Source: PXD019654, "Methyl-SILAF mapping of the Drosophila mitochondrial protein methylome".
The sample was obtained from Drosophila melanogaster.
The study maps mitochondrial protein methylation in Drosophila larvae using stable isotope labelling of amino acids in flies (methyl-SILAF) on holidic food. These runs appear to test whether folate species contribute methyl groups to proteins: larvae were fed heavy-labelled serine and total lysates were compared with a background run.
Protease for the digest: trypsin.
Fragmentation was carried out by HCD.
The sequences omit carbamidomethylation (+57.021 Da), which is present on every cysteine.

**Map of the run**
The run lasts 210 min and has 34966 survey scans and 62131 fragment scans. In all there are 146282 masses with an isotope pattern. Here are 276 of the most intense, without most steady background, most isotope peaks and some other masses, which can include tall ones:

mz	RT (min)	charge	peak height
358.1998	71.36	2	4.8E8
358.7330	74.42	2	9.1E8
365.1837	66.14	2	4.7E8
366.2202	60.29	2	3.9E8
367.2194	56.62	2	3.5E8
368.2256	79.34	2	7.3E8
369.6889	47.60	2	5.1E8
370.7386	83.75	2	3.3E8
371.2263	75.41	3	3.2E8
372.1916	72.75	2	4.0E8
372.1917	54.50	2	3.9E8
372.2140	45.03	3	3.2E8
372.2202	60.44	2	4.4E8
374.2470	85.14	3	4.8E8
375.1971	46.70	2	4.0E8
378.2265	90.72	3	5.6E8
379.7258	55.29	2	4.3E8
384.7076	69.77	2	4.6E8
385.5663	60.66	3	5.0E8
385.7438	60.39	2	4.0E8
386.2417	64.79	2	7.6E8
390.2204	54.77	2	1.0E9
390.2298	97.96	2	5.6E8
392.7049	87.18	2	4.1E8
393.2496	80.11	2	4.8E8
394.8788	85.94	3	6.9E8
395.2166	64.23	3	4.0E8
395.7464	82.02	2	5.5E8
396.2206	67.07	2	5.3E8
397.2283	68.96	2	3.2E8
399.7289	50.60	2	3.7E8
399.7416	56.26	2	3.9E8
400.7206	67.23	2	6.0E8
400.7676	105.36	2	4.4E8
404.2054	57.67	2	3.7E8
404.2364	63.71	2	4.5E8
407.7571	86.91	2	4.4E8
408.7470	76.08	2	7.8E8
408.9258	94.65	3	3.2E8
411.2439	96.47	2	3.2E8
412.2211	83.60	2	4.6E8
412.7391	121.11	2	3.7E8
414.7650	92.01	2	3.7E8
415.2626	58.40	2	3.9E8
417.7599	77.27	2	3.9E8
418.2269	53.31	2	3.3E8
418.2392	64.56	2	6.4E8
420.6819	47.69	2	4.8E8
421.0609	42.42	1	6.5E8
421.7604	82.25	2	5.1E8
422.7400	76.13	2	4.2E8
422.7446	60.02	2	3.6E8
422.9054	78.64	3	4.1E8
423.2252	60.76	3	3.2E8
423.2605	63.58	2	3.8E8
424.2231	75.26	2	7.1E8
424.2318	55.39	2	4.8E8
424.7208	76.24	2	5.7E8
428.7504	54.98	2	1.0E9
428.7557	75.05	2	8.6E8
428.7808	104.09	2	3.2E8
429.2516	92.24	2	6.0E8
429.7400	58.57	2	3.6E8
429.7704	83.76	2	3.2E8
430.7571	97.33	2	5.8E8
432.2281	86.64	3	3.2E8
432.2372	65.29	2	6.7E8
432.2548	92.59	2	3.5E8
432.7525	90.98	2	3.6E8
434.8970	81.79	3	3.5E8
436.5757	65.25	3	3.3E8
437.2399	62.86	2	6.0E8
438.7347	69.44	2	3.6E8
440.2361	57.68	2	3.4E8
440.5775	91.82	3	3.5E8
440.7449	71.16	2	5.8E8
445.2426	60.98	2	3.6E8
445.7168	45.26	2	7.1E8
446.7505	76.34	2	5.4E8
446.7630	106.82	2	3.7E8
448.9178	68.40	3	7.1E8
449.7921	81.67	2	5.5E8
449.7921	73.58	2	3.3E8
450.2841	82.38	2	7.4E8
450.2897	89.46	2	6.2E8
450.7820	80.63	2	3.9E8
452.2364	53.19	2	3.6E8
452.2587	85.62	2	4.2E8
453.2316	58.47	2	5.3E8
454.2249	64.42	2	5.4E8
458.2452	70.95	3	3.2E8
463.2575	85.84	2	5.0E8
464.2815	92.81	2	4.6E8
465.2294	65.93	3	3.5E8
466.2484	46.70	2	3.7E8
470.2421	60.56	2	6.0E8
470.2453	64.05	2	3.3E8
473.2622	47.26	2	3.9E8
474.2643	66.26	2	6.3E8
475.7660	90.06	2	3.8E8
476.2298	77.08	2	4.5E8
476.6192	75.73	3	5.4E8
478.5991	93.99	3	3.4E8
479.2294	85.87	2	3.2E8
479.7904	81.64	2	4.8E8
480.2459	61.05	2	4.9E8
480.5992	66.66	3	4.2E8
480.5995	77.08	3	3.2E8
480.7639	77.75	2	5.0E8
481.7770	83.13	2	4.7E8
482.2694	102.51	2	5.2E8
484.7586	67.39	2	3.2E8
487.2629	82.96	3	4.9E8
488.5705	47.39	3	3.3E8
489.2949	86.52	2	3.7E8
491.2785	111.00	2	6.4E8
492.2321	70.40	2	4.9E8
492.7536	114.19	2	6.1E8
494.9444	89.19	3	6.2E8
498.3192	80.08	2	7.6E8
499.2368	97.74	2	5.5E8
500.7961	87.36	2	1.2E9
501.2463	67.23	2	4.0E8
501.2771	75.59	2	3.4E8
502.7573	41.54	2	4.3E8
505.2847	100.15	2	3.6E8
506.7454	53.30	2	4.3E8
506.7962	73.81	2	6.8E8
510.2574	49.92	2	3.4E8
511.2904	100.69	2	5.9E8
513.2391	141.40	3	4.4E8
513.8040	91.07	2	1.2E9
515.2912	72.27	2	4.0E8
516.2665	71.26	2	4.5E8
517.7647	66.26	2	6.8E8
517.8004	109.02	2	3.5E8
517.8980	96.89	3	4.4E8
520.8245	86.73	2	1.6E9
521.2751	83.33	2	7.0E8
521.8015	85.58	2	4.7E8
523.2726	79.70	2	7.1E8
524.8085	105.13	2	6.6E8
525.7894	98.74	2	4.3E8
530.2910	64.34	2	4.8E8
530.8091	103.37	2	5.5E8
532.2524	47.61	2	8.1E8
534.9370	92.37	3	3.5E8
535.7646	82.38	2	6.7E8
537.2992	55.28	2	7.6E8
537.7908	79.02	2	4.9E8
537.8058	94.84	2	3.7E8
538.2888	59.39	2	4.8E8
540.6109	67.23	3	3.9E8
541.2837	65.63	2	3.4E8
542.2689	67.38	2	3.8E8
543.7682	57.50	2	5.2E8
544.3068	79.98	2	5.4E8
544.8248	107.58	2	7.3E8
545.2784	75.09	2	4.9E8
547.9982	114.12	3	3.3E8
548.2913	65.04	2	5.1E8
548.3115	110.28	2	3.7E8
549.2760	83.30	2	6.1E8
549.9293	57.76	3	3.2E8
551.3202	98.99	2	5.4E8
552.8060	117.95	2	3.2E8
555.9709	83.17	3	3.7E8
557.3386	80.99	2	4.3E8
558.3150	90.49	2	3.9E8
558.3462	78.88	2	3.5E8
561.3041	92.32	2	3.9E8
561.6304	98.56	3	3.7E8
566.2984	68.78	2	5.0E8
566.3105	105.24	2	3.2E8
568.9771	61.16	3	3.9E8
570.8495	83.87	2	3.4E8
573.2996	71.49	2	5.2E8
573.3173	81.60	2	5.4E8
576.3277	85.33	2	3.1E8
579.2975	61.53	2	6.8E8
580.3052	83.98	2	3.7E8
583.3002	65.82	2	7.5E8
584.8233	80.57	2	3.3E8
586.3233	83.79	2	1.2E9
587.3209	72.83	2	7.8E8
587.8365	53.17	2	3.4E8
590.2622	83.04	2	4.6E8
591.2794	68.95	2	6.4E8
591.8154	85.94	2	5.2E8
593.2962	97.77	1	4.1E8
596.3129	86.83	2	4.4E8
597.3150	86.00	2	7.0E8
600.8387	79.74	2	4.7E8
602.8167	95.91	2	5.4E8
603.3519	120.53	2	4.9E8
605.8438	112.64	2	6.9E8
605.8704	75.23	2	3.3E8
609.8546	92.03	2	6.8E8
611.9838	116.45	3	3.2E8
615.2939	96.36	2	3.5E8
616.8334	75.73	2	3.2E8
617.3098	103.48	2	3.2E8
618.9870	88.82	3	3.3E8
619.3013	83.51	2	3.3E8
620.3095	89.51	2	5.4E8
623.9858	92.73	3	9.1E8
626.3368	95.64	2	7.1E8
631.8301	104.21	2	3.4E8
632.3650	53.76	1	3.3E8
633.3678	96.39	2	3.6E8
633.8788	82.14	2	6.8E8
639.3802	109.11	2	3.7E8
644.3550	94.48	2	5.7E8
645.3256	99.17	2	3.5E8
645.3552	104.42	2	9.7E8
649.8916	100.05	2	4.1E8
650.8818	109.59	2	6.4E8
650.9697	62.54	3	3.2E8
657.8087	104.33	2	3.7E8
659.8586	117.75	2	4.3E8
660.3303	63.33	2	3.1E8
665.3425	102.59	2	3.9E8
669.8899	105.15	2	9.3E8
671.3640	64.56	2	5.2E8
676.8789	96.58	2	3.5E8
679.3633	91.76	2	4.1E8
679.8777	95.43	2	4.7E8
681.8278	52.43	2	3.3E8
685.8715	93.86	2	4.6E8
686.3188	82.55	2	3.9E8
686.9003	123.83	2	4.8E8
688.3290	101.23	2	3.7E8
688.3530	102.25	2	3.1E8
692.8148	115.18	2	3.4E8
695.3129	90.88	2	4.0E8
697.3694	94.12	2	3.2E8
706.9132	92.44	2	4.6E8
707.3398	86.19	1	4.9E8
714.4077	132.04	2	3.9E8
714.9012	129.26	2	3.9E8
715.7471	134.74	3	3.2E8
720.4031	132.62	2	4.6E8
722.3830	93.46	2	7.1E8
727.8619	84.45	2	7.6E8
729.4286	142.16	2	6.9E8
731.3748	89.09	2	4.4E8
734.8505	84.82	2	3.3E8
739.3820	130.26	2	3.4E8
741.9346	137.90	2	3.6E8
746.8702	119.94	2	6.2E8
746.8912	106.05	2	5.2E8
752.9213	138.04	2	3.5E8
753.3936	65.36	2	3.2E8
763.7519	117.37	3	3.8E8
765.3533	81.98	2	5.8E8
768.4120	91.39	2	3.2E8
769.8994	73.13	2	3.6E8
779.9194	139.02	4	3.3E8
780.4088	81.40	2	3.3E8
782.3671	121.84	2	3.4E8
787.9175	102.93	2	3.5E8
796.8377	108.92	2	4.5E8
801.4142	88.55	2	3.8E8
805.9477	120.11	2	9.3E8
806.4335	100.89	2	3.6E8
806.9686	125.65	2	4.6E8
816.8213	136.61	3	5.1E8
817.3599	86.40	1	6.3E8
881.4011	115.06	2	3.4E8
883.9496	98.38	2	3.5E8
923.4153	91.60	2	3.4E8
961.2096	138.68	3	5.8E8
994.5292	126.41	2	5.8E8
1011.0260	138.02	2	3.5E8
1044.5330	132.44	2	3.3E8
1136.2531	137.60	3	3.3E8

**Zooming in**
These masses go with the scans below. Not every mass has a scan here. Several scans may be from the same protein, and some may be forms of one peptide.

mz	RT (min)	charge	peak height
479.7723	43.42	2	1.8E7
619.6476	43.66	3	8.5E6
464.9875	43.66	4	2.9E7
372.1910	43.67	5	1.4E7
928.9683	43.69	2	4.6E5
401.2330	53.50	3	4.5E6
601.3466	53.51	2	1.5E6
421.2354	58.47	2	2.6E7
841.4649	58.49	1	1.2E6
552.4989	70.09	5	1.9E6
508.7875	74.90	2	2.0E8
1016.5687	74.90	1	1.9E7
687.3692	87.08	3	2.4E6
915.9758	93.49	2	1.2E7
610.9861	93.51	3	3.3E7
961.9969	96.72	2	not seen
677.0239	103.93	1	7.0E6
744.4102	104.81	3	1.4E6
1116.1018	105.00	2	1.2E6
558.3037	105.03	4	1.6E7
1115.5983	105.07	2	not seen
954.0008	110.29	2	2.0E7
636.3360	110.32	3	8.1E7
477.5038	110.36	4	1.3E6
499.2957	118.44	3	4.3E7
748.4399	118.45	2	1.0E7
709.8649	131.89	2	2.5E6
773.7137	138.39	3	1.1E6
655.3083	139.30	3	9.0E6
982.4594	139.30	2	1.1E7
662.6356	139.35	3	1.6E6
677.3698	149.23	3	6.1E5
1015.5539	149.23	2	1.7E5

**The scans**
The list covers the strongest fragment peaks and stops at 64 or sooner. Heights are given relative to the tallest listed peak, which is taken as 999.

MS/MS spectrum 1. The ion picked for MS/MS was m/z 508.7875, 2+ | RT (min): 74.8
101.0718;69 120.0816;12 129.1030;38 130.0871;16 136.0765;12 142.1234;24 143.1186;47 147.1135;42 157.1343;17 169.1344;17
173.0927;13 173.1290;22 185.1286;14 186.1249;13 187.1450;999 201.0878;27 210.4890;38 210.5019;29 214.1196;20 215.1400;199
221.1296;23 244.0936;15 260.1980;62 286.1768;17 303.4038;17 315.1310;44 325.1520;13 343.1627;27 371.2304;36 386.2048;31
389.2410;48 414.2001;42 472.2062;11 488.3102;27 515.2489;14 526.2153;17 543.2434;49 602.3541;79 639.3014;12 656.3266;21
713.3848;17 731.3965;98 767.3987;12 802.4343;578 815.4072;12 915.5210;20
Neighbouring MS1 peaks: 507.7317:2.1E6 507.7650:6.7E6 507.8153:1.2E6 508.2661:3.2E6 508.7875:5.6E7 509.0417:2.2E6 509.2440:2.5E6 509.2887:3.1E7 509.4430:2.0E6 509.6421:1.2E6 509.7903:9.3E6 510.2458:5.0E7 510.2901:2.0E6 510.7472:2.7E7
Proposed peptides:
* TLAENVELK - 99%
What each peak is: 129.10 is y_1-H2O, 130.09 is y_1-NH3, 147.11 is y_1, 157.13 is internal LA-CO, 173.09 is internal AE-CO, 185.13 is internal LA, 186.12 is internal NV-CO, 187.15 is a_2, 201.09 is internal AE, 214.12 is internal NV, 215.14 is b_2, 244.09 is internal EN, 260.20 is y_2, 286.18 is b_3, 315.13 is internal AEN, 325.15 is internal ENV-H2O, 343.16 is internal ENV, 371.23 is y_3-H2O, 389.24 is y_3, 414.20 is internal AENV, 472.21 is internal ENVE, 488.31 is y_4, 602.35 is y_5, 713.38 is y_6-H2O, 731.40 is y_6, 802.43 is y_7, 915.52 is y_8

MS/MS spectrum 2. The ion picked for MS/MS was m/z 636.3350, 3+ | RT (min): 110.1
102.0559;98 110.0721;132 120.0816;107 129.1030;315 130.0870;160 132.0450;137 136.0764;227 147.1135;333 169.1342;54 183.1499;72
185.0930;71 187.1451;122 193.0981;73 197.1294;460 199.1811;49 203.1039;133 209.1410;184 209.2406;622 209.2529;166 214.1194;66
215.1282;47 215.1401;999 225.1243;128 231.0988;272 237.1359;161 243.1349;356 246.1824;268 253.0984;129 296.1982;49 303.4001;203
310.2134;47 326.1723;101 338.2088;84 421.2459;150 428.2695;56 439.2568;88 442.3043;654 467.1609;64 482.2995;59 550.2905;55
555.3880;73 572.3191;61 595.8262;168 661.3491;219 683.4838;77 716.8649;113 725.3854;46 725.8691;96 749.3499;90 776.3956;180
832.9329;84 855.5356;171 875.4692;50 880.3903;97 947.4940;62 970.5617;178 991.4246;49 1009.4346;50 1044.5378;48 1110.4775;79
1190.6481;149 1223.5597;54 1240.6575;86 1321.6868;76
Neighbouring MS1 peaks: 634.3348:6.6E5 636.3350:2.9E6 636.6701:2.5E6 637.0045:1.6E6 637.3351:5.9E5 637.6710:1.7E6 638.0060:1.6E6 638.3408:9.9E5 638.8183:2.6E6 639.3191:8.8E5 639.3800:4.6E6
Proposed peptides:
* ELLTEMGYDGDKIPVVK - 99%
What each peak is: 102.06 is a_1, 129.10 is y_1-H2O, 130.09 is y_1-NH3, 136.08 is immonium Y, 147.11 is y_1, 169.13 is internal PV-CO, 197.13 is internal PV, 203.10 is internal TE-CO, 215.14 is a_2, 225.12 is b_2-H2O, 231.10 is internal TE, 243.13 is b_2, 246.18 is y_2, 296.20 is internal PVV, 310.21 is internal IPV, 338.21 is b_3-H2O, 428.27 is y_8²⁺, 439.26 is b_4-H2O, 442.30 is y_4, 467.16 is internal MGYD, 555.39 is y_5, 595.83 is y_11²⁺, 661.35 is y_12²⁺, 683.48 is y_6, 716.86 is y_13-H2O²⁺, 725.87 is y_13²⁺, 776.40 is y_14²⁺, 832.93 is y_15²⁺, 855.54 is y_8, 970.56 is y_9, 1190.65 is y_11, 1321.69 is y_12

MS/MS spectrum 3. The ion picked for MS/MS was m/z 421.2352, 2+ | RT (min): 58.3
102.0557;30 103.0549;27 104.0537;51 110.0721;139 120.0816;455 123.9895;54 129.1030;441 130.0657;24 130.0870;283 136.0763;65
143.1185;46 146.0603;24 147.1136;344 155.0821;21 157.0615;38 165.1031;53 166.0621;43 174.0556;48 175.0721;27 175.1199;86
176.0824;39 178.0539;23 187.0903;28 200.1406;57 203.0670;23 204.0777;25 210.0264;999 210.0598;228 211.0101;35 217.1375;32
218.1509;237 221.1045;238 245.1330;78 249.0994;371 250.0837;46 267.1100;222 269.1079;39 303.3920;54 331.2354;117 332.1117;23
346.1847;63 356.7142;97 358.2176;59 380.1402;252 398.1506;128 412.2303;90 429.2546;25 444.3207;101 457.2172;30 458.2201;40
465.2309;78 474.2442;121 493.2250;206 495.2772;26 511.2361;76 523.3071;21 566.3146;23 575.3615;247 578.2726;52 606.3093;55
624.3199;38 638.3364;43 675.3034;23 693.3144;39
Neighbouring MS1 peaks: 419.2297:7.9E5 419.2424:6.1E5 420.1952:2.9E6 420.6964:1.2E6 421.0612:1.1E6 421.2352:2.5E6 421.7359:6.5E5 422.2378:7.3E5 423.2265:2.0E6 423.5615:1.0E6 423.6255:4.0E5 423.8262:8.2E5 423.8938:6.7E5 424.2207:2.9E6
Proposed peptides:
* EHMLLAK - 99%
What each peak is: 102.06 is a_1, 104.05 is immonium M, 110.07 is immonium H, 129.10 is y_1-H2O, 130.09 is y_1-NH3, 147.11 is y_1, 200.14 is y_2-H2O, 217.14 is internal ML-CO, 218.15 is y_2, 245.13 is internal ML, 249.10 is b_2-H2O, 267.11 is b_2, 269.11 is internal HM, 331.24 is y_3, 356.71 is y_6²⁺, 358.22 is internal MLL, 380.14 is b_3-H2O, 398.15 is b_3, 412.23 is parent-H2O²⁺, 429.25 is internal MLLA, 444.32 is y_4, 493.23 is b_4-H2O, 495.28 is internal HMLL, 511.24 is b_4, 575.36 is y_5, 606.31 is b_5-H2O, 624.32 is b_5

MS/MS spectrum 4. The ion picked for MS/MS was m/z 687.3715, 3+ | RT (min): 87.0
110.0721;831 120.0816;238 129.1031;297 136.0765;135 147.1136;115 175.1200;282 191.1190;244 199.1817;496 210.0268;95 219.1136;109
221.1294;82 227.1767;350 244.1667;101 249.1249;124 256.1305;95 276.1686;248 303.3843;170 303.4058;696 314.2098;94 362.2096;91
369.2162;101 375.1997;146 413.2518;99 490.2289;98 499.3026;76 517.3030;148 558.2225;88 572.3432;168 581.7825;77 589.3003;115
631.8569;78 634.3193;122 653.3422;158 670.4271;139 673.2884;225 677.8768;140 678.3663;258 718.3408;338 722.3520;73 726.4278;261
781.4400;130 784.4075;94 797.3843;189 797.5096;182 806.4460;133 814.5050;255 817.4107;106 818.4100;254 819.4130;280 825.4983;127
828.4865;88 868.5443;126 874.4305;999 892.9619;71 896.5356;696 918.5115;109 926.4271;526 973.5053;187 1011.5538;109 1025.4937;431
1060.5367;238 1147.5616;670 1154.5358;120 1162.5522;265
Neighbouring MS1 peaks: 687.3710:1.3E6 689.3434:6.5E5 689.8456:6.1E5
Proposed peptides:
* ARGITINVAHVEYQTETR with an M+2 precursor - 99%
What each peak is: 110.07 is immonium H, 136.08 is immonium Y, 175.12 is y_1, 191.12 is b_4-NH3²⁺, 276.17 is y_2, 413.25 is b_8²⁺, 499.30 is b_5, 517.30 is b_10²⁺, 581.78 is y_9²⁺, 634.32 is y_5, 726.43 is b_7, 797.38 is y_6, 797.51 is a_8, 825.50 is b_8, 868.54 is a_9, 896.54 is b_9, 926.43 is y_7, 1025.49 is y_8, 1162.55 is y_9

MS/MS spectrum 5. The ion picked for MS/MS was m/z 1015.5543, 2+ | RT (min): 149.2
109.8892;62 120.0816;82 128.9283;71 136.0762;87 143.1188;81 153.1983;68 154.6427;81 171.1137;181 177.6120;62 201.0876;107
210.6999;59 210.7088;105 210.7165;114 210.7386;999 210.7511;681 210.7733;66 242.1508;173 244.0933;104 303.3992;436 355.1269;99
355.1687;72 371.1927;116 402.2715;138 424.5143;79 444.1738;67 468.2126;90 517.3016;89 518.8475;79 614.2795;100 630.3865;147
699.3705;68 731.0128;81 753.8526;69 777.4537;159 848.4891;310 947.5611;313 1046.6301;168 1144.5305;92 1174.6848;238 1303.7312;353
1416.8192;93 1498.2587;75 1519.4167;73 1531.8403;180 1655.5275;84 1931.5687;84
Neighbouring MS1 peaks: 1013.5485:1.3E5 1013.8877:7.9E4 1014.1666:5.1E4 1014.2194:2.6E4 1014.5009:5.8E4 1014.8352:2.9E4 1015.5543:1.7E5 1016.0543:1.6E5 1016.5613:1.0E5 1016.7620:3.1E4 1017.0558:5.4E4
Proposed peptides:
* GLAEQDIEQVVAFIDAALK - 90%
What each peak is: 120.08 is immonium F, 143.12 is a_2, 171.11 is b_2, 201.09 is internal AE, 242.15 is b_3, 244.09 is internal QD, 371.19 is b_4, 402.27 is y_4, 444.17 is internal AEQD, 517.30 is y_5, 614.28 is b_6, 630.39 is y_6, 777.45 is y_7, 848.49 is y_8, 947.56 is y_9, 1046.63 is y_10, 1174.68 is y_11, 1303.73 is y_12, 1416.82 is y_13, 1531.84 is y_14

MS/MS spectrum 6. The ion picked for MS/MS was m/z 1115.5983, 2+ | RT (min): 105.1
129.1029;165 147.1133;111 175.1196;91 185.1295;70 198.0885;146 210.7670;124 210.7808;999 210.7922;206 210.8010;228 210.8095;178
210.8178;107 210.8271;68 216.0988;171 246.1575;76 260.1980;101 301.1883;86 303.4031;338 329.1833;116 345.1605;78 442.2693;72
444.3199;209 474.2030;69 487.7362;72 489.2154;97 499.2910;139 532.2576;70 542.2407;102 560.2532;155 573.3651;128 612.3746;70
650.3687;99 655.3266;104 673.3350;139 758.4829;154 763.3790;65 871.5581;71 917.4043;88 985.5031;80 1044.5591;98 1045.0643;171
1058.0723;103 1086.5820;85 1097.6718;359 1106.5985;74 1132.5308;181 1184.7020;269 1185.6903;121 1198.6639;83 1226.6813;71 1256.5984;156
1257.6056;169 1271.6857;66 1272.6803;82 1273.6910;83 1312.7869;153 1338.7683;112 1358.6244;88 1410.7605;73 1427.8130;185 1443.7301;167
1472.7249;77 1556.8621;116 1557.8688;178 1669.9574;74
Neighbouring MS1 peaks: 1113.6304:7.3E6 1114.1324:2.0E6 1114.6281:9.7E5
Proposed peptides:
* GSALCALEDKSPEIGKEAILK with an M+1 precursor - 99%
What each peak is: 129.10 is y_1-H2O, 147.11 is y_1, 185.13 is internal AL, 198.09 is b_3-H2O, 216.10 is b_3, 260.20 is y_2, 301.19 is a_4, 329.18 is b_4, 345.16 is internal ALC, 442.27 is internal KEAI, 444.32 is y_4, 474.20 is internal CALE, 489.22 is b_5, 532.26 is a_6, 542.24 is b_6-H2O, 560.25 is b_6, 573.37 is y_5, 655.33 is b_7-H2O, 673.34 is b_7, 758.48 is y_7, 871.56 is y_8, 917.40 is b_9, 985.50 is b_19²⁺, 1086.58 is y_20²⁺, 1097.67 is y_10, 1106.60 is parent-NH3²⁺, 1132.53 is b_11, 1184.70 is y_11, 1312.79 is y_12, 1358.62 is b_13, 1427.81 is y_13, 1556.86 is y_14, 1557.87 is y_14 13C, 1669.96 is y_15

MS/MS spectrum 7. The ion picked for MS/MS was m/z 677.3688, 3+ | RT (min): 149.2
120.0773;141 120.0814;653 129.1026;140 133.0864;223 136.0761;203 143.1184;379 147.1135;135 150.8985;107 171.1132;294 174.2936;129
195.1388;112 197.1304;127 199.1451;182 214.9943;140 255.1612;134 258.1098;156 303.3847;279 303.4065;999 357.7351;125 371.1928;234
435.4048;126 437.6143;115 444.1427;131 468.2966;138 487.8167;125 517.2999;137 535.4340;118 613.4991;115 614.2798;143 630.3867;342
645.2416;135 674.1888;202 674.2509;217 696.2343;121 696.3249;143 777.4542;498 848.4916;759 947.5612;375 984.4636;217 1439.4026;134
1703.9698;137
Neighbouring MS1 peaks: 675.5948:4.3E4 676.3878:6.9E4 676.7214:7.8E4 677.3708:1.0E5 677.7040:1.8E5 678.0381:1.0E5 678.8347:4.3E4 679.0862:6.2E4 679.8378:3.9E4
The same neutral mass as scan 5, at another charge and at about the same time. The peaks in common include that scan's b_2, b_4, b_6, y_5, y_6, y_7, y_8 and y_9.
Proposed peptides:
* GLAEQDIEQVVAFIDAALK - 99%
What each peak is: 120.08 is immonium F, 129.10 is y_1-H2O, 143.12 is a_2, 147.11 is y_1, 171.11 is b_2, 199.15 is internal VV, 258.11 is internal EQ, 371.19 is b_4, 517.30 is y_5, 614.28 is b_6, 630.39 is y_6, 777.45 is y_7, 848.49 is y_8, 947.56 is y_9, 984.46 is b_9

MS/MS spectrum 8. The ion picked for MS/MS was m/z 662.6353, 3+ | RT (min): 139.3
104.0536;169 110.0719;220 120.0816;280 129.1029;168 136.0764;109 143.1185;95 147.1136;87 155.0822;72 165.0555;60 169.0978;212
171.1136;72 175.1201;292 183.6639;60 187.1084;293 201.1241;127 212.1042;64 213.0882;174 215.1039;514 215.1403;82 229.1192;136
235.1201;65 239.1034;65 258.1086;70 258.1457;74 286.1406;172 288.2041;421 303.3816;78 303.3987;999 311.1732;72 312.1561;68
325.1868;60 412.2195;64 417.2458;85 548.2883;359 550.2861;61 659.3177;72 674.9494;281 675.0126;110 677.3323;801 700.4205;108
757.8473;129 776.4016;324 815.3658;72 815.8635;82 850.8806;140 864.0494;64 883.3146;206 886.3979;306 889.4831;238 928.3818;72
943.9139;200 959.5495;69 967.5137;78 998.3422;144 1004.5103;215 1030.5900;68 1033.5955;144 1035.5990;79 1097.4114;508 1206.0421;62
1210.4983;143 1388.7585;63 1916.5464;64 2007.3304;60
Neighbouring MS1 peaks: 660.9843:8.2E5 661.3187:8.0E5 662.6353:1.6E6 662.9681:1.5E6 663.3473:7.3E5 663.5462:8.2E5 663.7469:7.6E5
Proposed peptides:
* VDAADEEMVDLVEMEIR with a sodium ion in place of a proton (+21.982 Da); the site is not settled - 90%
What each peak is: 104.05 is immonium M, 175.12 is y_1, 187.11 is a_2, 201.12 is internal DL-CO, 215.10 is b_2, 229.12 is internal DL, 258.11 is internal DAA, 258.15 is a_3, 286.14 is b_3, 288.20 is y_2, 417.25 is y_3, 548.29 is y_4, 659.32 is y_5-H2O, 677.33 is y_5, 757.85 is y_12²⁺, 776.40 is y_6, 815.37 is y_13²⁺, 815.86 is y_13²⁺ 13C, 850.88 is y_14²⁺, 883.31 is b_8, 886.40 is y_15²⁺, 889.48 is y_7, 943.91 is y_16²⁺, 1004.51 is y_8, 1097.41 is b_10, 1210.50 is b_11

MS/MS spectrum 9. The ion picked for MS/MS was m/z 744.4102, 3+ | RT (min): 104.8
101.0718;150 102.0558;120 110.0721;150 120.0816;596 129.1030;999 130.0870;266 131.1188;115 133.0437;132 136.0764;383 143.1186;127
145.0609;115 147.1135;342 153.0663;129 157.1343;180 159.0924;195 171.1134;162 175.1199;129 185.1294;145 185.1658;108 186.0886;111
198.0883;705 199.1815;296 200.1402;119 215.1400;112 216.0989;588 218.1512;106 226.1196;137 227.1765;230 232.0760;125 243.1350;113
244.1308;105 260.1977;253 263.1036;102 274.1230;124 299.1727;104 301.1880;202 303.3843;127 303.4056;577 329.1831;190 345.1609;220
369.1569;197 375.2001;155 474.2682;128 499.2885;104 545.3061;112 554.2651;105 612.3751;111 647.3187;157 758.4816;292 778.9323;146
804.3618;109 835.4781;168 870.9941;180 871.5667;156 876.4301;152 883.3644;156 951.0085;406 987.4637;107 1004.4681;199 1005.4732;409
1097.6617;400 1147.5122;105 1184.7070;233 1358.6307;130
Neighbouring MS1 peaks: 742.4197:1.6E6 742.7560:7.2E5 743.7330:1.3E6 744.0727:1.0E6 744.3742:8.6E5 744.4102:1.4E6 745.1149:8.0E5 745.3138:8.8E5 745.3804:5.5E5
Proposed peptides:
* GSALCALEDKSPEIGKEAILK with an M+2 precursor - 90%
What each peak is: 102.06 is immonium E, 129.10 is y_1-H2O, 130.09 is y_1-NH3, 133.04 is immonium C(cam), 145.06 is b_2, 147.11 is y_1, 198.09 is b_3-H2O, 216.10 is b_3, 260.20 is y_2, 301.19 is a_4, 329.18 is b_4, 345.16 is internal ALC, 758.48 is y_7, 778.93 is y_14²⁺, 835.48 is y_15²⁺, 870.99 is y_16²⁺, 871.57 is y_8, 951.01 is y_17²⁺, 1097.66 is y_10, 1358.63 is b_13

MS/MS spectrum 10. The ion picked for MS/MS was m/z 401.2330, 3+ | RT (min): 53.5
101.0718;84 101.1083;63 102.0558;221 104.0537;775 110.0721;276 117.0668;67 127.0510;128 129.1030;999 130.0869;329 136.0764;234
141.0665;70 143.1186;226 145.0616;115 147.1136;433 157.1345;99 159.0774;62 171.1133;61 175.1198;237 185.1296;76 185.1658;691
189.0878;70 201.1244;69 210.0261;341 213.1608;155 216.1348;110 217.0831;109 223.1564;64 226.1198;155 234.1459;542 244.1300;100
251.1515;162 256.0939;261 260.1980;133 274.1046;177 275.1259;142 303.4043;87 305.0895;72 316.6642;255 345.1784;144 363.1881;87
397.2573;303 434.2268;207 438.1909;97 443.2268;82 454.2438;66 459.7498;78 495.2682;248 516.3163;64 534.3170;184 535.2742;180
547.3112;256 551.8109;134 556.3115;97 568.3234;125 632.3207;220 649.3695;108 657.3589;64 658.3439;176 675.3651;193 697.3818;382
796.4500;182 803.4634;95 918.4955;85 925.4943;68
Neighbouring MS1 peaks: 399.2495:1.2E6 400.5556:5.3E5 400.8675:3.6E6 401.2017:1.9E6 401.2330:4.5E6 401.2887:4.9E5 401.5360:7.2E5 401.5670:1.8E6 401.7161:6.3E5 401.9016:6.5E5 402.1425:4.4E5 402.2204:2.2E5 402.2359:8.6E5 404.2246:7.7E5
Proposed peptides:
* VLADKQLAESK - 99%
What each peak is: 101.07 is immonium Q, 101.11 is immonium K, 102.06 is immonium E, 129.10 is y_1-H2O, 130.09 is y_1-NH3, 147.11 is y_1, 185.17 is a_2, 213.16 is b_2, 216.13 is y_2-H2O, 234.15 is y_2, 345.18 is y_3-H2O, 363.19 is y_3, 434.23 is y_4, 443.23 is internal ADKQ, 459.75 is y_8²⁺, 495.27 is y_9²⁺, 547.31 is y_5, 551.81 is y_10²⁺, 657.36 is y_6-H2O, 658.34 is y_6-NH3, 675.37 is y_6, 803.46 is y_7, 918.50 is y_8
Another precursor seems to contribute: MGSEVYHHLK (3+, m/z 400.87): 260.20 is y_2, 397.26 is y_3, 534.32 is y_4, 697.38 is y_5, 796.45 is y_6, 925.49 is y_7

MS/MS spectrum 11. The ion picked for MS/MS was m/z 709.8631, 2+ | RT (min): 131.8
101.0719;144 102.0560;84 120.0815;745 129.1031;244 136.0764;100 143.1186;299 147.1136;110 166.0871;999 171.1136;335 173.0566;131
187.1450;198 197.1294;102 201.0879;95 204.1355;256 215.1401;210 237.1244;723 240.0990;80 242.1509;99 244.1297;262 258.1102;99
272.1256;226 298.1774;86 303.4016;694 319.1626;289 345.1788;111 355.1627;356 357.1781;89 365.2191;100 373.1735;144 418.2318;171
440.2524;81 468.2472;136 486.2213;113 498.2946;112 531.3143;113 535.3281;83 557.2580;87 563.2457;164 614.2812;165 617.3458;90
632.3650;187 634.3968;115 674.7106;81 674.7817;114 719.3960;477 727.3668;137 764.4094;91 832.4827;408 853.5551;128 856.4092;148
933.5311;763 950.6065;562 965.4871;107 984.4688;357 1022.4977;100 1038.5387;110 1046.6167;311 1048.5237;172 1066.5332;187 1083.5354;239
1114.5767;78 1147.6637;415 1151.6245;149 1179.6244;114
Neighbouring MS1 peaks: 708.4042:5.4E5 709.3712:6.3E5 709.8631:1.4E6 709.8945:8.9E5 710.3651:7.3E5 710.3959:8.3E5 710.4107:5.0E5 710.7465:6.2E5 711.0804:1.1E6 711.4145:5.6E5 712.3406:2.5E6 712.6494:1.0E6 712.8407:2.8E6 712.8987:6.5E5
Relative to scan 7, this peptide measures about 611.37 Da lighter. Recurring here: scan 7's b_2, b_6 and b_9. Moved by the same mass: that scan's y_7 to 166.09 (y_1 here), y_8 to 237.12 (y_2 here).
Proposed peptides:
* GLAEQDIEQVVAF - 99%
What each peak is: 101.07 is immonium Q, 102.06 is immonium E, 120.08 is immonium F, 143.12 is a_2, 166.09 is y_1, 171.11 is b_2, 237.12 is y_2, 242.15 is b_3, 357.18 is internal QDI, 486.22 is internal EQDI, 614.28 is b_6, 727.37 is b_7, 856.41 is b_8, 984.47 is b_9, 1083.54 is b_10

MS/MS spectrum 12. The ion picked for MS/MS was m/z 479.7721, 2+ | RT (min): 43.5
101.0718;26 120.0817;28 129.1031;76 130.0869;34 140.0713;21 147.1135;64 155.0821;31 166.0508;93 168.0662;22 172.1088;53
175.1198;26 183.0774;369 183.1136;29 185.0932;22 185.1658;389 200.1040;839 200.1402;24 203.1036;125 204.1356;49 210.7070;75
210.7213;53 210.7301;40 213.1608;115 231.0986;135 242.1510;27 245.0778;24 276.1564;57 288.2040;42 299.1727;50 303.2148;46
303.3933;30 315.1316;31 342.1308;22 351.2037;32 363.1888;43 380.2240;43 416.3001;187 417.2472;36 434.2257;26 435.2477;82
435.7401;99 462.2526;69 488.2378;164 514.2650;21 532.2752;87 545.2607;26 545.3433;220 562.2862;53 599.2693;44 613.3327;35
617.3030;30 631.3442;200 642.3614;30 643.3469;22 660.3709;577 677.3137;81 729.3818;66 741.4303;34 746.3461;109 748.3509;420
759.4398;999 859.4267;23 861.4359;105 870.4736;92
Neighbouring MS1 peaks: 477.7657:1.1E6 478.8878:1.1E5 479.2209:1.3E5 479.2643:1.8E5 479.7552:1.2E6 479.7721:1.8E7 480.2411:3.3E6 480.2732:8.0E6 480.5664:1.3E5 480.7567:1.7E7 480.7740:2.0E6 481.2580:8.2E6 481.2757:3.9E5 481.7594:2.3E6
Proposed peptides:
* AQVDEIRK - 99%
What each peak is: 101.07 is immonium Q, 129.10 is y_1-H2O, 130.09 is y_1-NH3, 147.11 is y_1, 172.11 is a_2, 183.08 is b_2-NH3, 200.10 is b_2, 245.08 is internal DE, 299.17 is b_3, 303.21 is y_2, 380.22 is y_6²⁺, 416.30 is y_3, 435.25 is y_7-H2O²⁺, 435.74 is y_7-NH3²⁺, 514.27 is internal DEIR, 545.34 is y_4, 642.36 is y_5-H2O, 643.35 is y_5-NH3, 660.37 is y_5, 741.43 is y_6-H2O, 759.44 is y_6, 870.47 is y_7-NH3
Another precursor seems to contribute: VLADQATDK (2+, m/z 480.76): 213.16 is b_2, 363.19 is y_3, 434.23 is y_4, 562.29 is y_5, 677.31 is y_6, 748.35 is y_7, 861.44 is y_8

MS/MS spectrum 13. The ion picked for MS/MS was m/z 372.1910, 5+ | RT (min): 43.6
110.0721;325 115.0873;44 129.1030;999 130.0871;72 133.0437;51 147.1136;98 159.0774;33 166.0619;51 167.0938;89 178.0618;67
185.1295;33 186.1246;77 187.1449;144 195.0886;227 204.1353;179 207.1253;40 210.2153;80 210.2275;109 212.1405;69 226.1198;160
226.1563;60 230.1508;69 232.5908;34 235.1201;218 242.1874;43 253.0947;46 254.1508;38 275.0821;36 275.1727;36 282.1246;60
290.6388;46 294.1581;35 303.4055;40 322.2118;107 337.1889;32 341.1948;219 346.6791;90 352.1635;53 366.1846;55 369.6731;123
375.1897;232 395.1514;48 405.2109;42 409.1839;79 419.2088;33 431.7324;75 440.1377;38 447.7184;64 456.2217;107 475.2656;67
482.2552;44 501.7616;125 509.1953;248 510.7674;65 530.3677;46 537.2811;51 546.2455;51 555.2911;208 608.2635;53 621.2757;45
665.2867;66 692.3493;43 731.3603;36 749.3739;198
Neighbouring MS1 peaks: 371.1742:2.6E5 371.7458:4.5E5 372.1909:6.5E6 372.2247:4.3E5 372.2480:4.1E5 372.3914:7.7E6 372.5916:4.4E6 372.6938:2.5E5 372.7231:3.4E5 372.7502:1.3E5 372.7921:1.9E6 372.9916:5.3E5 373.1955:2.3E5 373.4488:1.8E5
Proposed peptides:
* TKPHCNVGTIGHVDHGK - 99%
What each peak is: 110.07 is immonium H, 129.10 is y_1-H2O, 130.09 is y_1-NH3, 133.04 is immonium C(cam), 147.11 is y_1, 186.12 is y_2-H2O, 204.14 is y_2, 212.14 is b_2-H2O, 230.15 is b_2, 294.16 is internal GHV, 341.19 is y_3, 346.68 is y_6²⁺, 352.16 is internal HVD, 366.18 is y_7-H2O²⁺, 369.67 is b_6²⁺, 375.19 is y_7²⁺, 395.15 is internal PHC, 409.18 is internal GHVD, 419.21 is b_7²⁺, 431.73 is y_8²⁺, 447.72 is b_8²⁺, 456.22 is y_4, 482.26 is y_9²⁺, 501.76 is y_10-H2O²⁺, 509.20 is internal PHCN, 510.77 is y_10²⁺, 537.28 is y_5-H2O, 555.29 is y_5, 608.26 is internal PHCNV, 665.29 is internal PHCNVG, 692.35 is y_6, 731.36 is y_7-H2O, 749.37 is y_7

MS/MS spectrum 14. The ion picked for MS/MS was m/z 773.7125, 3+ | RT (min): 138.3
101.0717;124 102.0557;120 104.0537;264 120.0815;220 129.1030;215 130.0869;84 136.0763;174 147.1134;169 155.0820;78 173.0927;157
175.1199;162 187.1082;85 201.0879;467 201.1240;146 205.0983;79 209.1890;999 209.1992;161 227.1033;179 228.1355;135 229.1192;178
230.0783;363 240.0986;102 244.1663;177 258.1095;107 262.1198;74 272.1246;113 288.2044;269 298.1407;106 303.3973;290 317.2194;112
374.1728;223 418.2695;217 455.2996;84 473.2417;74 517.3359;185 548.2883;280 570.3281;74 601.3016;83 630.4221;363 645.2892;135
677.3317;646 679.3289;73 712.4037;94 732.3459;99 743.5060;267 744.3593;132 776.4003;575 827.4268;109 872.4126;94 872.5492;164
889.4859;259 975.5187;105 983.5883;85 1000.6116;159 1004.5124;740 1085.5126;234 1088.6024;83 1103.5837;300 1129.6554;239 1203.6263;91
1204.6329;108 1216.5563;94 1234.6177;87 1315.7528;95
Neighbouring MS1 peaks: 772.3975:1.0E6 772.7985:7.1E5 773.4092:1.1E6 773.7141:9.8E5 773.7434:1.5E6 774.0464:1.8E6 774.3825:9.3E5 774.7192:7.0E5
Against scan 8, this peptide measures about 333.23 Da heavier. The peaks in common include scan 8's y_1, y_2, y_4, y_5, y_6, y_7 and y_8. Moved by the same mass: that scan's b_8 to 1216.56 (b_11 here).
Proposed peptides:
* INKVDAADEEMVDLVEMEIR - 99%
What each peak is: 102.06 is immonium E, 104.05 is immonium M, 175.12 is y_1, 228.14 is b_2, 258.11 is internal DAA, 288.20 is y_2, 455.30 is b_4, 473.24 is internal LVEM, 548.29 is y_4, 570.33 is b_5, 677.33 is y_5, 712.40 is b_7, 776.40 is y_6, 827.43 is b_8, 889.49 is y_7, 1004.51 is y_8, 1085.51 is b_10, 1103.58 is y_9, 1216.56 is b_11, 1234.62 is y_10

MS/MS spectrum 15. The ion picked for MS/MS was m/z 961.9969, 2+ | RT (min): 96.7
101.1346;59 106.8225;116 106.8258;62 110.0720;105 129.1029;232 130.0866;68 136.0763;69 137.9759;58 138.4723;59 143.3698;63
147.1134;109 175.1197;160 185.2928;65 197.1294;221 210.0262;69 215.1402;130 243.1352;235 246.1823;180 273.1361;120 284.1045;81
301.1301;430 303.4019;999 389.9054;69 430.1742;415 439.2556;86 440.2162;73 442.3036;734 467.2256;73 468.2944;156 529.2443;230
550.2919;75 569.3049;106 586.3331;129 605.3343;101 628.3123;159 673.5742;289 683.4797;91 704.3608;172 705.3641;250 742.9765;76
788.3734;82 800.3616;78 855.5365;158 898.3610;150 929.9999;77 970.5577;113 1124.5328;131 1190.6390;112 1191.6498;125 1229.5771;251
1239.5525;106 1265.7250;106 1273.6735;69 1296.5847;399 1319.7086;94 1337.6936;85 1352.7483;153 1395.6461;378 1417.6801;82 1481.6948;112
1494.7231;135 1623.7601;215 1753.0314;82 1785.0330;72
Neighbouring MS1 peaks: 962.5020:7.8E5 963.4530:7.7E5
Compared with scan 2, the neutral mass is about 16.00 Da heavier. Recurring here: scan 2's b_2, y_1, y_2, y_4, y_6, y_8, y_9 and y_11. Shifted by that mass: that scan's y_12 to 1337.69.
Proposed peptides:
* ELLTEM[+15.9949]GYDGDKIPVVK - 99%
What each peak is: 129.10 is y_1-H2O, 130.09 is y_1-NH3, 136.08 is immonium Y, 147.11 is y_1, 215.14 is a_2, 243.14 is b_2, 246.18 is y_2, 439.26 is b_4-H2O, 442.30 is y_4, 683.48 is y_6, 855.54 is y_8, 930.00 is parent-CH4SO²⁺, 970.56 is y_9, 1190.64 is y_11, 1191.65 is y_11 13C, 1337.69 is y_12, 1481.69 is b_13

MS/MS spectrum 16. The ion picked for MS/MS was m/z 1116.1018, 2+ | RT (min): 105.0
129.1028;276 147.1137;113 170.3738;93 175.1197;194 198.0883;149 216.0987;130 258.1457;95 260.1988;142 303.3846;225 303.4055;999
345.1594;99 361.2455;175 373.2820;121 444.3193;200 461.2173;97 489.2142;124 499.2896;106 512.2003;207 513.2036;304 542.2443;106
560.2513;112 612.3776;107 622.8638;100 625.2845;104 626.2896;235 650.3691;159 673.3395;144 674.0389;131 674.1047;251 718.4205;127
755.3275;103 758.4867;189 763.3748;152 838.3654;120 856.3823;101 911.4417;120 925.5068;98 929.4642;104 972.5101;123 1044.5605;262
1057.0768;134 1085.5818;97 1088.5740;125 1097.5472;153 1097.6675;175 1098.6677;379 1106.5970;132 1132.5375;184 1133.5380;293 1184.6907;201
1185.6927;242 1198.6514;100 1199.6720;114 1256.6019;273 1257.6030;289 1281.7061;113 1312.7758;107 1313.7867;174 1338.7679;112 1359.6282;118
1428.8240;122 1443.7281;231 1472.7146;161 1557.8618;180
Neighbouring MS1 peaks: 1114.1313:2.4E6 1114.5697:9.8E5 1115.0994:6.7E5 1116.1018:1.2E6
Proposed peptides:
* GSALCALEDKSPEIGKEAILK with an M+2 precursor - 99%
What each peak is: 129.10 is y_1-H2O, 147.11 is y_1, 198.09 is b_3-H2O, 216.10 is b_3, 260.20 is y_2, 345.16 is internal ALC, 373.28 is y_3, 444.32 is y_4, 461.22 is a_5, 489.21 is b_5, 542.24 is b_6-H2O, 560.25 is b_6, 673.34 is b_7, 758.49 is y_7, 1097.67 is y_10, 1098.67 is y_10 13C, 1106.60 is parent-NH3²⁺, 1132.54 is b_11, 1133.54 is b_11 13C, 1184.69 is y_11, 1185.69 is y_11 13C, 1312.78 is y_12, 1313.79 is y_12 13C

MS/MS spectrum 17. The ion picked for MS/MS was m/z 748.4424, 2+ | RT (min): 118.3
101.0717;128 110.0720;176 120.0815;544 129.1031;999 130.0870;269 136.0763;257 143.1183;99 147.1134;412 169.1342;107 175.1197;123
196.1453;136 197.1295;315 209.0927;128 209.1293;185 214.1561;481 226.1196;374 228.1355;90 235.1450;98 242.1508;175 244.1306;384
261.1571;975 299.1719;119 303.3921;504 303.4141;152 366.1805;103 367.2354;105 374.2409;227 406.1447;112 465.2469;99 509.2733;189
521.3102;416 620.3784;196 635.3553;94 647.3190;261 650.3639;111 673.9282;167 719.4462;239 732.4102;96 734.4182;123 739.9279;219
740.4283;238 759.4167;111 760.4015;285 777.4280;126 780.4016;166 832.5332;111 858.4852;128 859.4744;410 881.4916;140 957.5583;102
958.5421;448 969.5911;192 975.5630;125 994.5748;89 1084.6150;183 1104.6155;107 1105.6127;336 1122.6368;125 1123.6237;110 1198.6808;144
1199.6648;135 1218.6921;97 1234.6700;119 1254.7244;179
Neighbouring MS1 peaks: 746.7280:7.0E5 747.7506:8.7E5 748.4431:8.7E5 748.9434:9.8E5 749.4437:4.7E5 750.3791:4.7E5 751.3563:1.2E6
Proposed peptides:
* QIGIDHIVVFINK - 99%
What each peak is: 101.07 is a_1, 110.07 is immonium H, 120.08 is immonium F, 129.10 is y_1-H2O, 130.09 is y_1-NH3, 147.11 is y_1, 214.16 is a_2, 228.14 is internal IN, 242.15 is b_2, 244.13 is y_2-NH3, 261.16 is y_2, 299.17 is b_3, 366.18 is internal IDH, 374.24 is y_3, 465.25 is internal DHIV, 509.27 is b_5-H2O, 521.31 is y_4, 620.38 is y_5, 647.32 is b_6-NH3, 719.45 is y_6, 739.93 is parent-NH3²⁺, 740.43 is parent-NH3²⁺ 13C, 759.42 is b_7-H2O, 760.40 is b_7-NH3, 777.43 is b_7, 832.53 is y_7, 858.49 is b_8-H2O, 859.47 is b_8-NH3, 957.56 is b_9-H2O, 958.54 is b_9-NH3, 969.59 is y_8, 975.56 is b_9, 1084.62 is y_9, 1104.62 is b_10-H2O, 1105.61 is b_10-NH3, 1122.64 is b_10, 1218.69 is b_11-NH3, 1254.72 is y_11

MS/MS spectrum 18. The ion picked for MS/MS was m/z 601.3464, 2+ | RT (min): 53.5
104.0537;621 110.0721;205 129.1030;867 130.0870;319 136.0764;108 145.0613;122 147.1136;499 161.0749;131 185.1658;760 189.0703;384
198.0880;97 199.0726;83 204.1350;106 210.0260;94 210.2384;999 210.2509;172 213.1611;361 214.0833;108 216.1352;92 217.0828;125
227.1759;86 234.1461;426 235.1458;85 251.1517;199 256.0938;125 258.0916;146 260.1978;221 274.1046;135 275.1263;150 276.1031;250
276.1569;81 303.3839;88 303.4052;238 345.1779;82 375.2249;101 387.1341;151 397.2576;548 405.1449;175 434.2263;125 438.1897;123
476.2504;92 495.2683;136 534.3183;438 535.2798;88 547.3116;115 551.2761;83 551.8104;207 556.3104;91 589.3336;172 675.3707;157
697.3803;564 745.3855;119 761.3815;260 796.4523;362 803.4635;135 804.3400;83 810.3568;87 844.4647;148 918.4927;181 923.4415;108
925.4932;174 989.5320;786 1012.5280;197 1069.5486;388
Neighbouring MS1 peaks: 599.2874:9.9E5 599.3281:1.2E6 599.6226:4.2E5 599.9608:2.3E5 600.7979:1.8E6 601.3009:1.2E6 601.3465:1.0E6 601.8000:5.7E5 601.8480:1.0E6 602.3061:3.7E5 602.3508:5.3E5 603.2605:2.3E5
Same neutral mass as scan 10, at another charge and at about the same time. The peaks in common include that scan's y_2, y_4, y_5, y_6, y_7, y_8, y_9²⁺ and y_10²⁺.
Proposed peptides:
* VLADKQLAESK - 99%
What each peak is: 129.10 is y_1-H2O, 130.09 is y_1-NH3, 147.11 is y_1, 185.17 is a_2, 213.16 is b_2, 216.14 is y_2-H2O, 234.15 is y_2, 345.18 is y_3-H2O, 434.23 is y_4, 495.27 is y_9²⁺, 547.31 is y_5, 551.81 is y_10²⁺, 675.37 is y_6, 803.46 is y_7, 918.49 is y_8, 989.53 is y_9
Another precursor seems to contribute: MGSEVYHHLK (2+, m/z 600.80): 189.07 is b_2, 260.20 is y_2, 276.10 is b_3, 397.26 is y_3, 405.14 is b_4, 534.32 is y_4, 697.38 is y_5, 796.45 is y_6, 804.34 is b_7, 925.49 is y_7, 1012.53 is y_8, 1069.55 is y_9

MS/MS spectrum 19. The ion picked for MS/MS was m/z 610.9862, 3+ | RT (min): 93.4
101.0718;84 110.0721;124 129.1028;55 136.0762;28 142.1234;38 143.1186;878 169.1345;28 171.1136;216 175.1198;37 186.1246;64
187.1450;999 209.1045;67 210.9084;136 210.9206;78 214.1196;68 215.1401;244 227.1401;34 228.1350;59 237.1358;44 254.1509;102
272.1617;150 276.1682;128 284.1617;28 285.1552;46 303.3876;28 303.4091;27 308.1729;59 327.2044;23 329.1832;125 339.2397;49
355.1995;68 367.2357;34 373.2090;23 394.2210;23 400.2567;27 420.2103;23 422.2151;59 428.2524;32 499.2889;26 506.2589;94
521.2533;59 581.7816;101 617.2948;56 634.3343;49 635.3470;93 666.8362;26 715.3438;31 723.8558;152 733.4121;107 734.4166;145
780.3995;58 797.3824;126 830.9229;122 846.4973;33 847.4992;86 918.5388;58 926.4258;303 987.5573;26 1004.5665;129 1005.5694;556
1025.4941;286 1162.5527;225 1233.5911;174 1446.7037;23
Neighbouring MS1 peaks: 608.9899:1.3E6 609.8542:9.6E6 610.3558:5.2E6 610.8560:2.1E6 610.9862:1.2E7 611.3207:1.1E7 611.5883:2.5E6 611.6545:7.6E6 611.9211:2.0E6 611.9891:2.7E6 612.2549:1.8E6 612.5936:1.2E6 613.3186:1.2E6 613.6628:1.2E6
Proposed peptides:
* GITINVAHVEYQTETR - 99%
What each peak is: 101.07 is immonium Q, 110.07 is immonium H, 136.08 is immonium Y, 143.12 is a_2, 171.11 is b_2, 175.12 is y_1, 186.12 is internal NV-CO, 209.10 is internal AH, 214.12 is internal NV, 228.14 is internal IN, 237.14 is internal HV, 254.15 is b_3-H2O, 272.16 is b_3, 276.17 is y_2, 285.16 is internal NVA, 308.17 is internal VAH, 327.20 is internal INV, 329.18 is internal TIN, 367.24 is b_4-H2O, 422.22 is internal NVAH, 428.25 is internal TINV, 499.29 is b_5, 506.26 is y_4, 581.78 is y_9²⁺, 617.29 is y_10²⁺, 666.84 is y_11²⁺, 715.34 is y_12-NH3²⁺, 723.86 is y_12²⁺, 780.40 is y_13²⁺, 797.38 is y_6, 830.92 is y_14²⁺, 926.43 is y_7, 1025.49 is y_8, 1162.55 is y_9, 1233.59 is y_10, 1446.70 is y_12
Another precursor seems to contribute: TISAIVLTGSEK (2+, m/z 609.85): 215.14 is b_2, 373.21 is b_4, 420.21 is y_4, 733.41 is y_7, 846.50 is y_8, 1004.57 is y_10

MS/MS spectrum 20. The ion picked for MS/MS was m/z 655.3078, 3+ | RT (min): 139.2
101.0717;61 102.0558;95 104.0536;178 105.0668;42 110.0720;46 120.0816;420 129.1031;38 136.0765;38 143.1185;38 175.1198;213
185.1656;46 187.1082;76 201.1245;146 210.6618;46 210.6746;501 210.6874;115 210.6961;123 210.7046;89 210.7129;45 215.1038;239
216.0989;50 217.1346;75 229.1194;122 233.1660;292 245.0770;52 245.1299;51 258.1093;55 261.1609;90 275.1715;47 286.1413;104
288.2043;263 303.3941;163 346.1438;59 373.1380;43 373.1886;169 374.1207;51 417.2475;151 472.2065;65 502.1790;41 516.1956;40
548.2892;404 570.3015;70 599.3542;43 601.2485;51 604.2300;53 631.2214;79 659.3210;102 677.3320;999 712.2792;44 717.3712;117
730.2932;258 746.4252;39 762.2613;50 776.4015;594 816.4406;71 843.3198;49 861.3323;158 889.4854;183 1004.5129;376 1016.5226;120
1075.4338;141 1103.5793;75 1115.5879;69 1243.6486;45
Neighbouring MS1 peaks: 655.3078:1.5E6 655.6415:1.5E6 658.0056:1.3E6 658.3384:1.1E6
Relative to scan 8, this peptide measures about 21.98 Da lighter. The peaks in common include that scan's y_1, y_2, y_3, y_4, y_5, y_6, y_7 and y_8. Moved by the same mass: that scan's b_8 to 861.33, b_10 to 1075.43.
Proposed peptides:
* VDAADEEMVDLVEMEIR - 99%
What each peak is: 102.06 is immonium E, 104.05 is immonium M, 175.12 is y_1, 187.11 is a_2, 201.12 is internal DL-CO, 215.10 is b_2, 229.12 is internal DL, 245.08 is internal DE, 258.11 is internal DAA, 286.14 is b_3, 288.20 is y_2, 346.14 is internal MVD, 373.14 is internal DAAD, 374.12 is internal DEE, 417.25 is y_3, 472.21 is b_5, 548.29 is y_4, 601.25 is b_6, 659.32 is y_5-H2O, 677.33 is y_5, 712.28 is b_7-H2O, 730.29 is b_7, 776.40 is y_6, 843.32 is b_8-H2O, 861.33 is b_8, 889.49 is y_7, 1004.51 is y_8, 1075.43 is b_10, 1103.58 is y_9

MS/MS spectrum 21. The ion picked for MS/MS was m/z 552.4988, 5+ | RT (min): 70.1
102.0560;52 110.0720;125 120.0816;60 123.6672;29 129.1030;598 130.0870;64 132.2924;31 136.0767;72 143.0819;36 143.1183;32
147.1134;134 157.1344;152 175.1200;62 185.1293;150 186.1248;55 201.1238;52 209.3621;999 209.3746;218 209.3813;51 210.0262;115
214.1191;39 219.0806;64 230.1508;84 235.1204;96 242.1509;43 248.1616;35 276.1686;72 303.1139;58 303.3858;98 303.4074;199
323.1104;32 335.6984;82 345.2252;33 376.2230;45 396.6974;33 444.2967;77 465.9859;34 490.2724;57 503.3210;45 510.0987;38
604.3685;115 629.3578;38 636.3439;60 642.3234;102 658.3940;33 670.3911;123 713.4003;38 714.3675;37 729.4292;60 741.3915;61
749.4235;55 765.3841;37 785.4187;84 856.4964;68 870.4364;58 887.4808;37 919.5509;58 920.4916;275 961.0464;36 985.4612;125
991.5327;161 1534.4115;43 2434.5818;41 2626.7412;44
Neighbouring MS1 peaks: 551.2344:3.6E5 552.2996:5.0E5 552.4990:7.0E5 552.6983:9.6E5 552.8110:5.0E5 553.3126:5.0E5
Proposed peptides:
* TKPHCNVGTIGHVDHGKTTLTAAITK with an M+1 precursor - 90%
What each peak is: 110.07 is immonium H, 129.10 is y_1-H2O, 130.09 is y_1-NH3, 147.11 is y_1, 230.15 is b_2, 248.16 is y_2, 503.32 is y_5, 604.37 is y_6, 919.55 is y_9

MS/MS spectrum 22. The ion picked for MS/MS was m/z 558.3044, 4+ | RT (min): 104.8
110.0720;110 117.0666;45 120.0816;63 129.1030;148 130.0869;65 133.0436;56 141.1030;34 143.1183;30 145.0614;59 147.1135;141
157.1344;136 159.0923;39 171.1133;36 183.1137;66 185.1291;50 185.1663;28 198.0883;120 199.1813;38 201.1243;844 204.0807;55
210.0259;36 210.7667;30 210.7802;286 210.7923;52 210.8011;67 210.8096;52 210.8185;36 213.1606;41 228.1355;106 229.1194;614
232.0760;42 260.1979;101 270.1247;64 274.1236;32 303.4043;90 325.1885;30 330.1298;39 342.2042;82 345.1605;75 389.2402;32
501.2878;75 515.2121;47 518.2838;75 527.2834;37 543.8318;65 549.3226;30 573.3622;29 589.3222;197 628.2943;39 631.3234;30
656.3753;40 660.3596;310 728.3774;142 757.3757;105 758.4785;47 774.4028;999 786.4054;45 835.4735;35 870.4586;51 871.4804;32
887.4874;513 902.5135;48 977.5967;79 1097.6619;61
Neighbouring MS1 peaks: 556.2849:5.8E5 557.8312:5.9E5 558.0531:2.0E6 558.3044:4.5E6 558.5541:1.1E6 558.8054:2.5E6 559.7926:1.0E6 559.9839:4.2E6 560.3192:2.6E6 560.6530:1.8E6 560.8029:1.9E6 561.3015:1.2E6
Proposed peptides:
* GSALCALEDKSPEIGKEAILK with an M+1 precursor - 90%
What each peak is: 117.07 is a_2, 129.10 is y_1-H2O, 130.09 is y_1-NH3, 133.04 is immonium C(cam), 145.06 is b_2, 147.11 is y_1, 198.09 is b_3-H2O, 260.20 is y_2, 573.36 is y_5, 758.48 is y_7, 835.47 is y_15²⁺, 1097.66 is y_10

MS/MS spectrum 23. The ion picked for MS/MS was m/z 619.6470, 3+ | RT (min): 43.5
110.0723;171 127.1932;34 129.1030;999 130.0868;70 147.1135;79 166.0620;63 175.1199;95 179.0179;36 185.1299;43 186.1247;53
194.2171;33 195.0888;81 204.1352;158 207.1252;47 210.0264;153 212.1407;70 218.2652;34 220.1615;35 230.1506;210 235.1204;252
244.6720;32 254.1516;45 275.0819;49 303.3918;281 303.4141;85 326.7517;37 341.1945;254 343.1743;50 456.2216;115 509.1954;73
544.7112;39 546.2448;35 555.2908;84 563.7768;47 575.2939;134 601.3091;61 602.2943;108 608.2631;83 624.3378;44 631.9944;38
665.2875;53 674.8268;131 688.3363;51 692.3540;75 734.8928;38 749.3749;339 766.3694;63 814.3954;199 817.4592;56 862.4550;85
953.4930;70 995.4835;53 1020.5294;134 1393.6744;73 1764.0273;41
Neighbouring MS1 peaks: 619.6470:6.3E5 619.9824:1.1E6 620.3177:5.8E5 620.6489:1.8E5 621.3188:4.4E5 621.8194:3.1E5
The same neutral mass as scan 13, in a different charge state and at about the same time. Recurring here: that scan's b_2, y_1, y_2, y_3, y_4, y_5, y_6 and y_7.
Proposed peptides:
* TKPHCNVGTIGHVDHGK - 99%
What each peak is: 110.07 is immonium H, 129.10 is y_1-H2O, 130.09 is y_1-NH3, 147.11 is y_1, 186.12 is y_2-H2O, 204.14 is y_2, 212.14 is b_2-H2O, 230.15 is b_2, 341.19 is y_3, 456.22 is y_4, 509.20 is internal PHCN, 555.29 is y_5, 608.26 is internal PHCNV, 665.29 is internal PHCNVG, 688.34 is y_13-H2O²⁺, 692.35 is y_6, 749.37 is y_7, 814.40 is y_15²⁺, 862.46 is y_8, 995.48 is b_9, 1020.53 is y_10, 1393.67 is y_13

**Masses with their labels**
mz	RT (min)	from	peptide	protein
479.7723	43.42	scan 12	AQVDEIRK	Shmt
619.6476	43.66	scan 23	TKPHCNVGTIGHVDHGK	mEFTu1
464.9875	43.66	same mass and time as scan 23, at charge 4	TKPHCNVGTIGHVDHGK	mEFTu1
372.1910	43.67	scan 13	TKPHCNVGTIGHVDHGK	mEFTu1
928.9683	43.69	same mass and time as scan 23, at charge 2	TKPHCNVGTIGHVDHGK	mEFTu1
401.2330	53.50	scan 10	VLADKQLAESK	mEFTu1
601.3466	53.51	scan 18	VLADKQLAESK	mEFTu1
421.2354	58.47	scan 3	EHMLLAK	mEFTu1
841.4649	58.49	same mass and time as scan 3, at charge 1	EHMLLAK	mEFTu1
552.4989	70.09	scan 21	TKPHCNVGTIGHVDHGKTTLTAAITK with an M+1 precursor	mEFTu1
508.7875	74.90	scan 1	TLAENVELK	Shmt
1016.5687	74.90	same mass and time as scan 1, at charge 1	TLAENVELK	Shmt
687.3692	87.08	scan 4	ARGITINVAHVEYQTETR with an M+2 precursor	mEFTu1
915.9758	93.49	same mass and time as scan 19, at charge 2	GITINVAHVEYQTETR	mEFTu1
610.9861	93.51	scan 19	GITINVAHVEYQTETR	mEFTu1
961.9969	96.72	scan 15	ELLTEM[+15.9949]GYDGDKIPVVK	mEFTu1
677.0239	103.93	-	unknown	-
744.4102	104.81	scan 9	GSALCALEDKSPEIGKEAILK with an M+2 precursor	mEFTu1
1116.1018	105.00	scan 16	GSALCALEDKSPEIGKEAILK with an M+2 precursor	mEFTu1
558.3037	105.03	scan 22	GSALCALEDKSPEIGKEAILK with an M+1 precursor	mEFTu1
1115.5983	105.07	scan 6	GSALCALEDKSPEIGKEAILK with an M+1 precursor	mEFTu1
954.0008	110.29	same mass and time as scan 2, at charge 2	ELLTEMGYDGDKIPVVK	mEFTu1
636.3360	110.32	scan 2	ELLTEMGYDGDKIPVVK	mEFTu1
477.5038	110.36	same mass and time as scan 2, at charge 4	ELLTEMGYDGDKIPVVK	mEFTu1
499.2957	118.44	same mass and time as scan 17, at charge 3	QIGIDHIVVFINK	mEFTu1
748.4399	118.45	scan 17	QIGIDHIVVFINK	mEFTu1
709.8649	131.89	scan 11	GLAEQDIEQVVAF	Shmt
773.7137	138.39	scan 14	INKVDAADEEMVDLVEMEIR	mEFTu1
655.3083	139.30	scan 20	VDAADEEMVDLVEMEIR	mEFTu1
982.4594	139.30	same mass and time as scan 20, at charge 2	VDAADEEMVDLVEMEIR	mEFTu1
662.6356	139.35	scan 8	VDAADEEMVDLVEMEIR + a sodium ion in place of a proton (+21.982 Da) (site open)	mEFTu1
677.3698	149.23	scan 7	GLAEQDIEQVVAFIDAALK	Shmt
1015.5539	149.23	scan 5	GLAEQDIEQVVAFIDAALK	Shmt

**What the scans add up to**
- Scans 1, 5, 7, 11 and 12: 4 peptides of Serine hydroxymethyltransferase (Shmt, Q9W457). These scans cover residues 466-484 and 504-520 of its 537 residues.
- Scans 2, 3, 4, 6, 8, 9, 10, 13, 14, 15, 16, 17, 18, 19, 20, 21, 22 and 23: 11 peptides of Elongation factor Tu (mEFTu1, A1Z9E3). These scans cover residues 79-115, 128-145 and 188-262 of its 489 residues.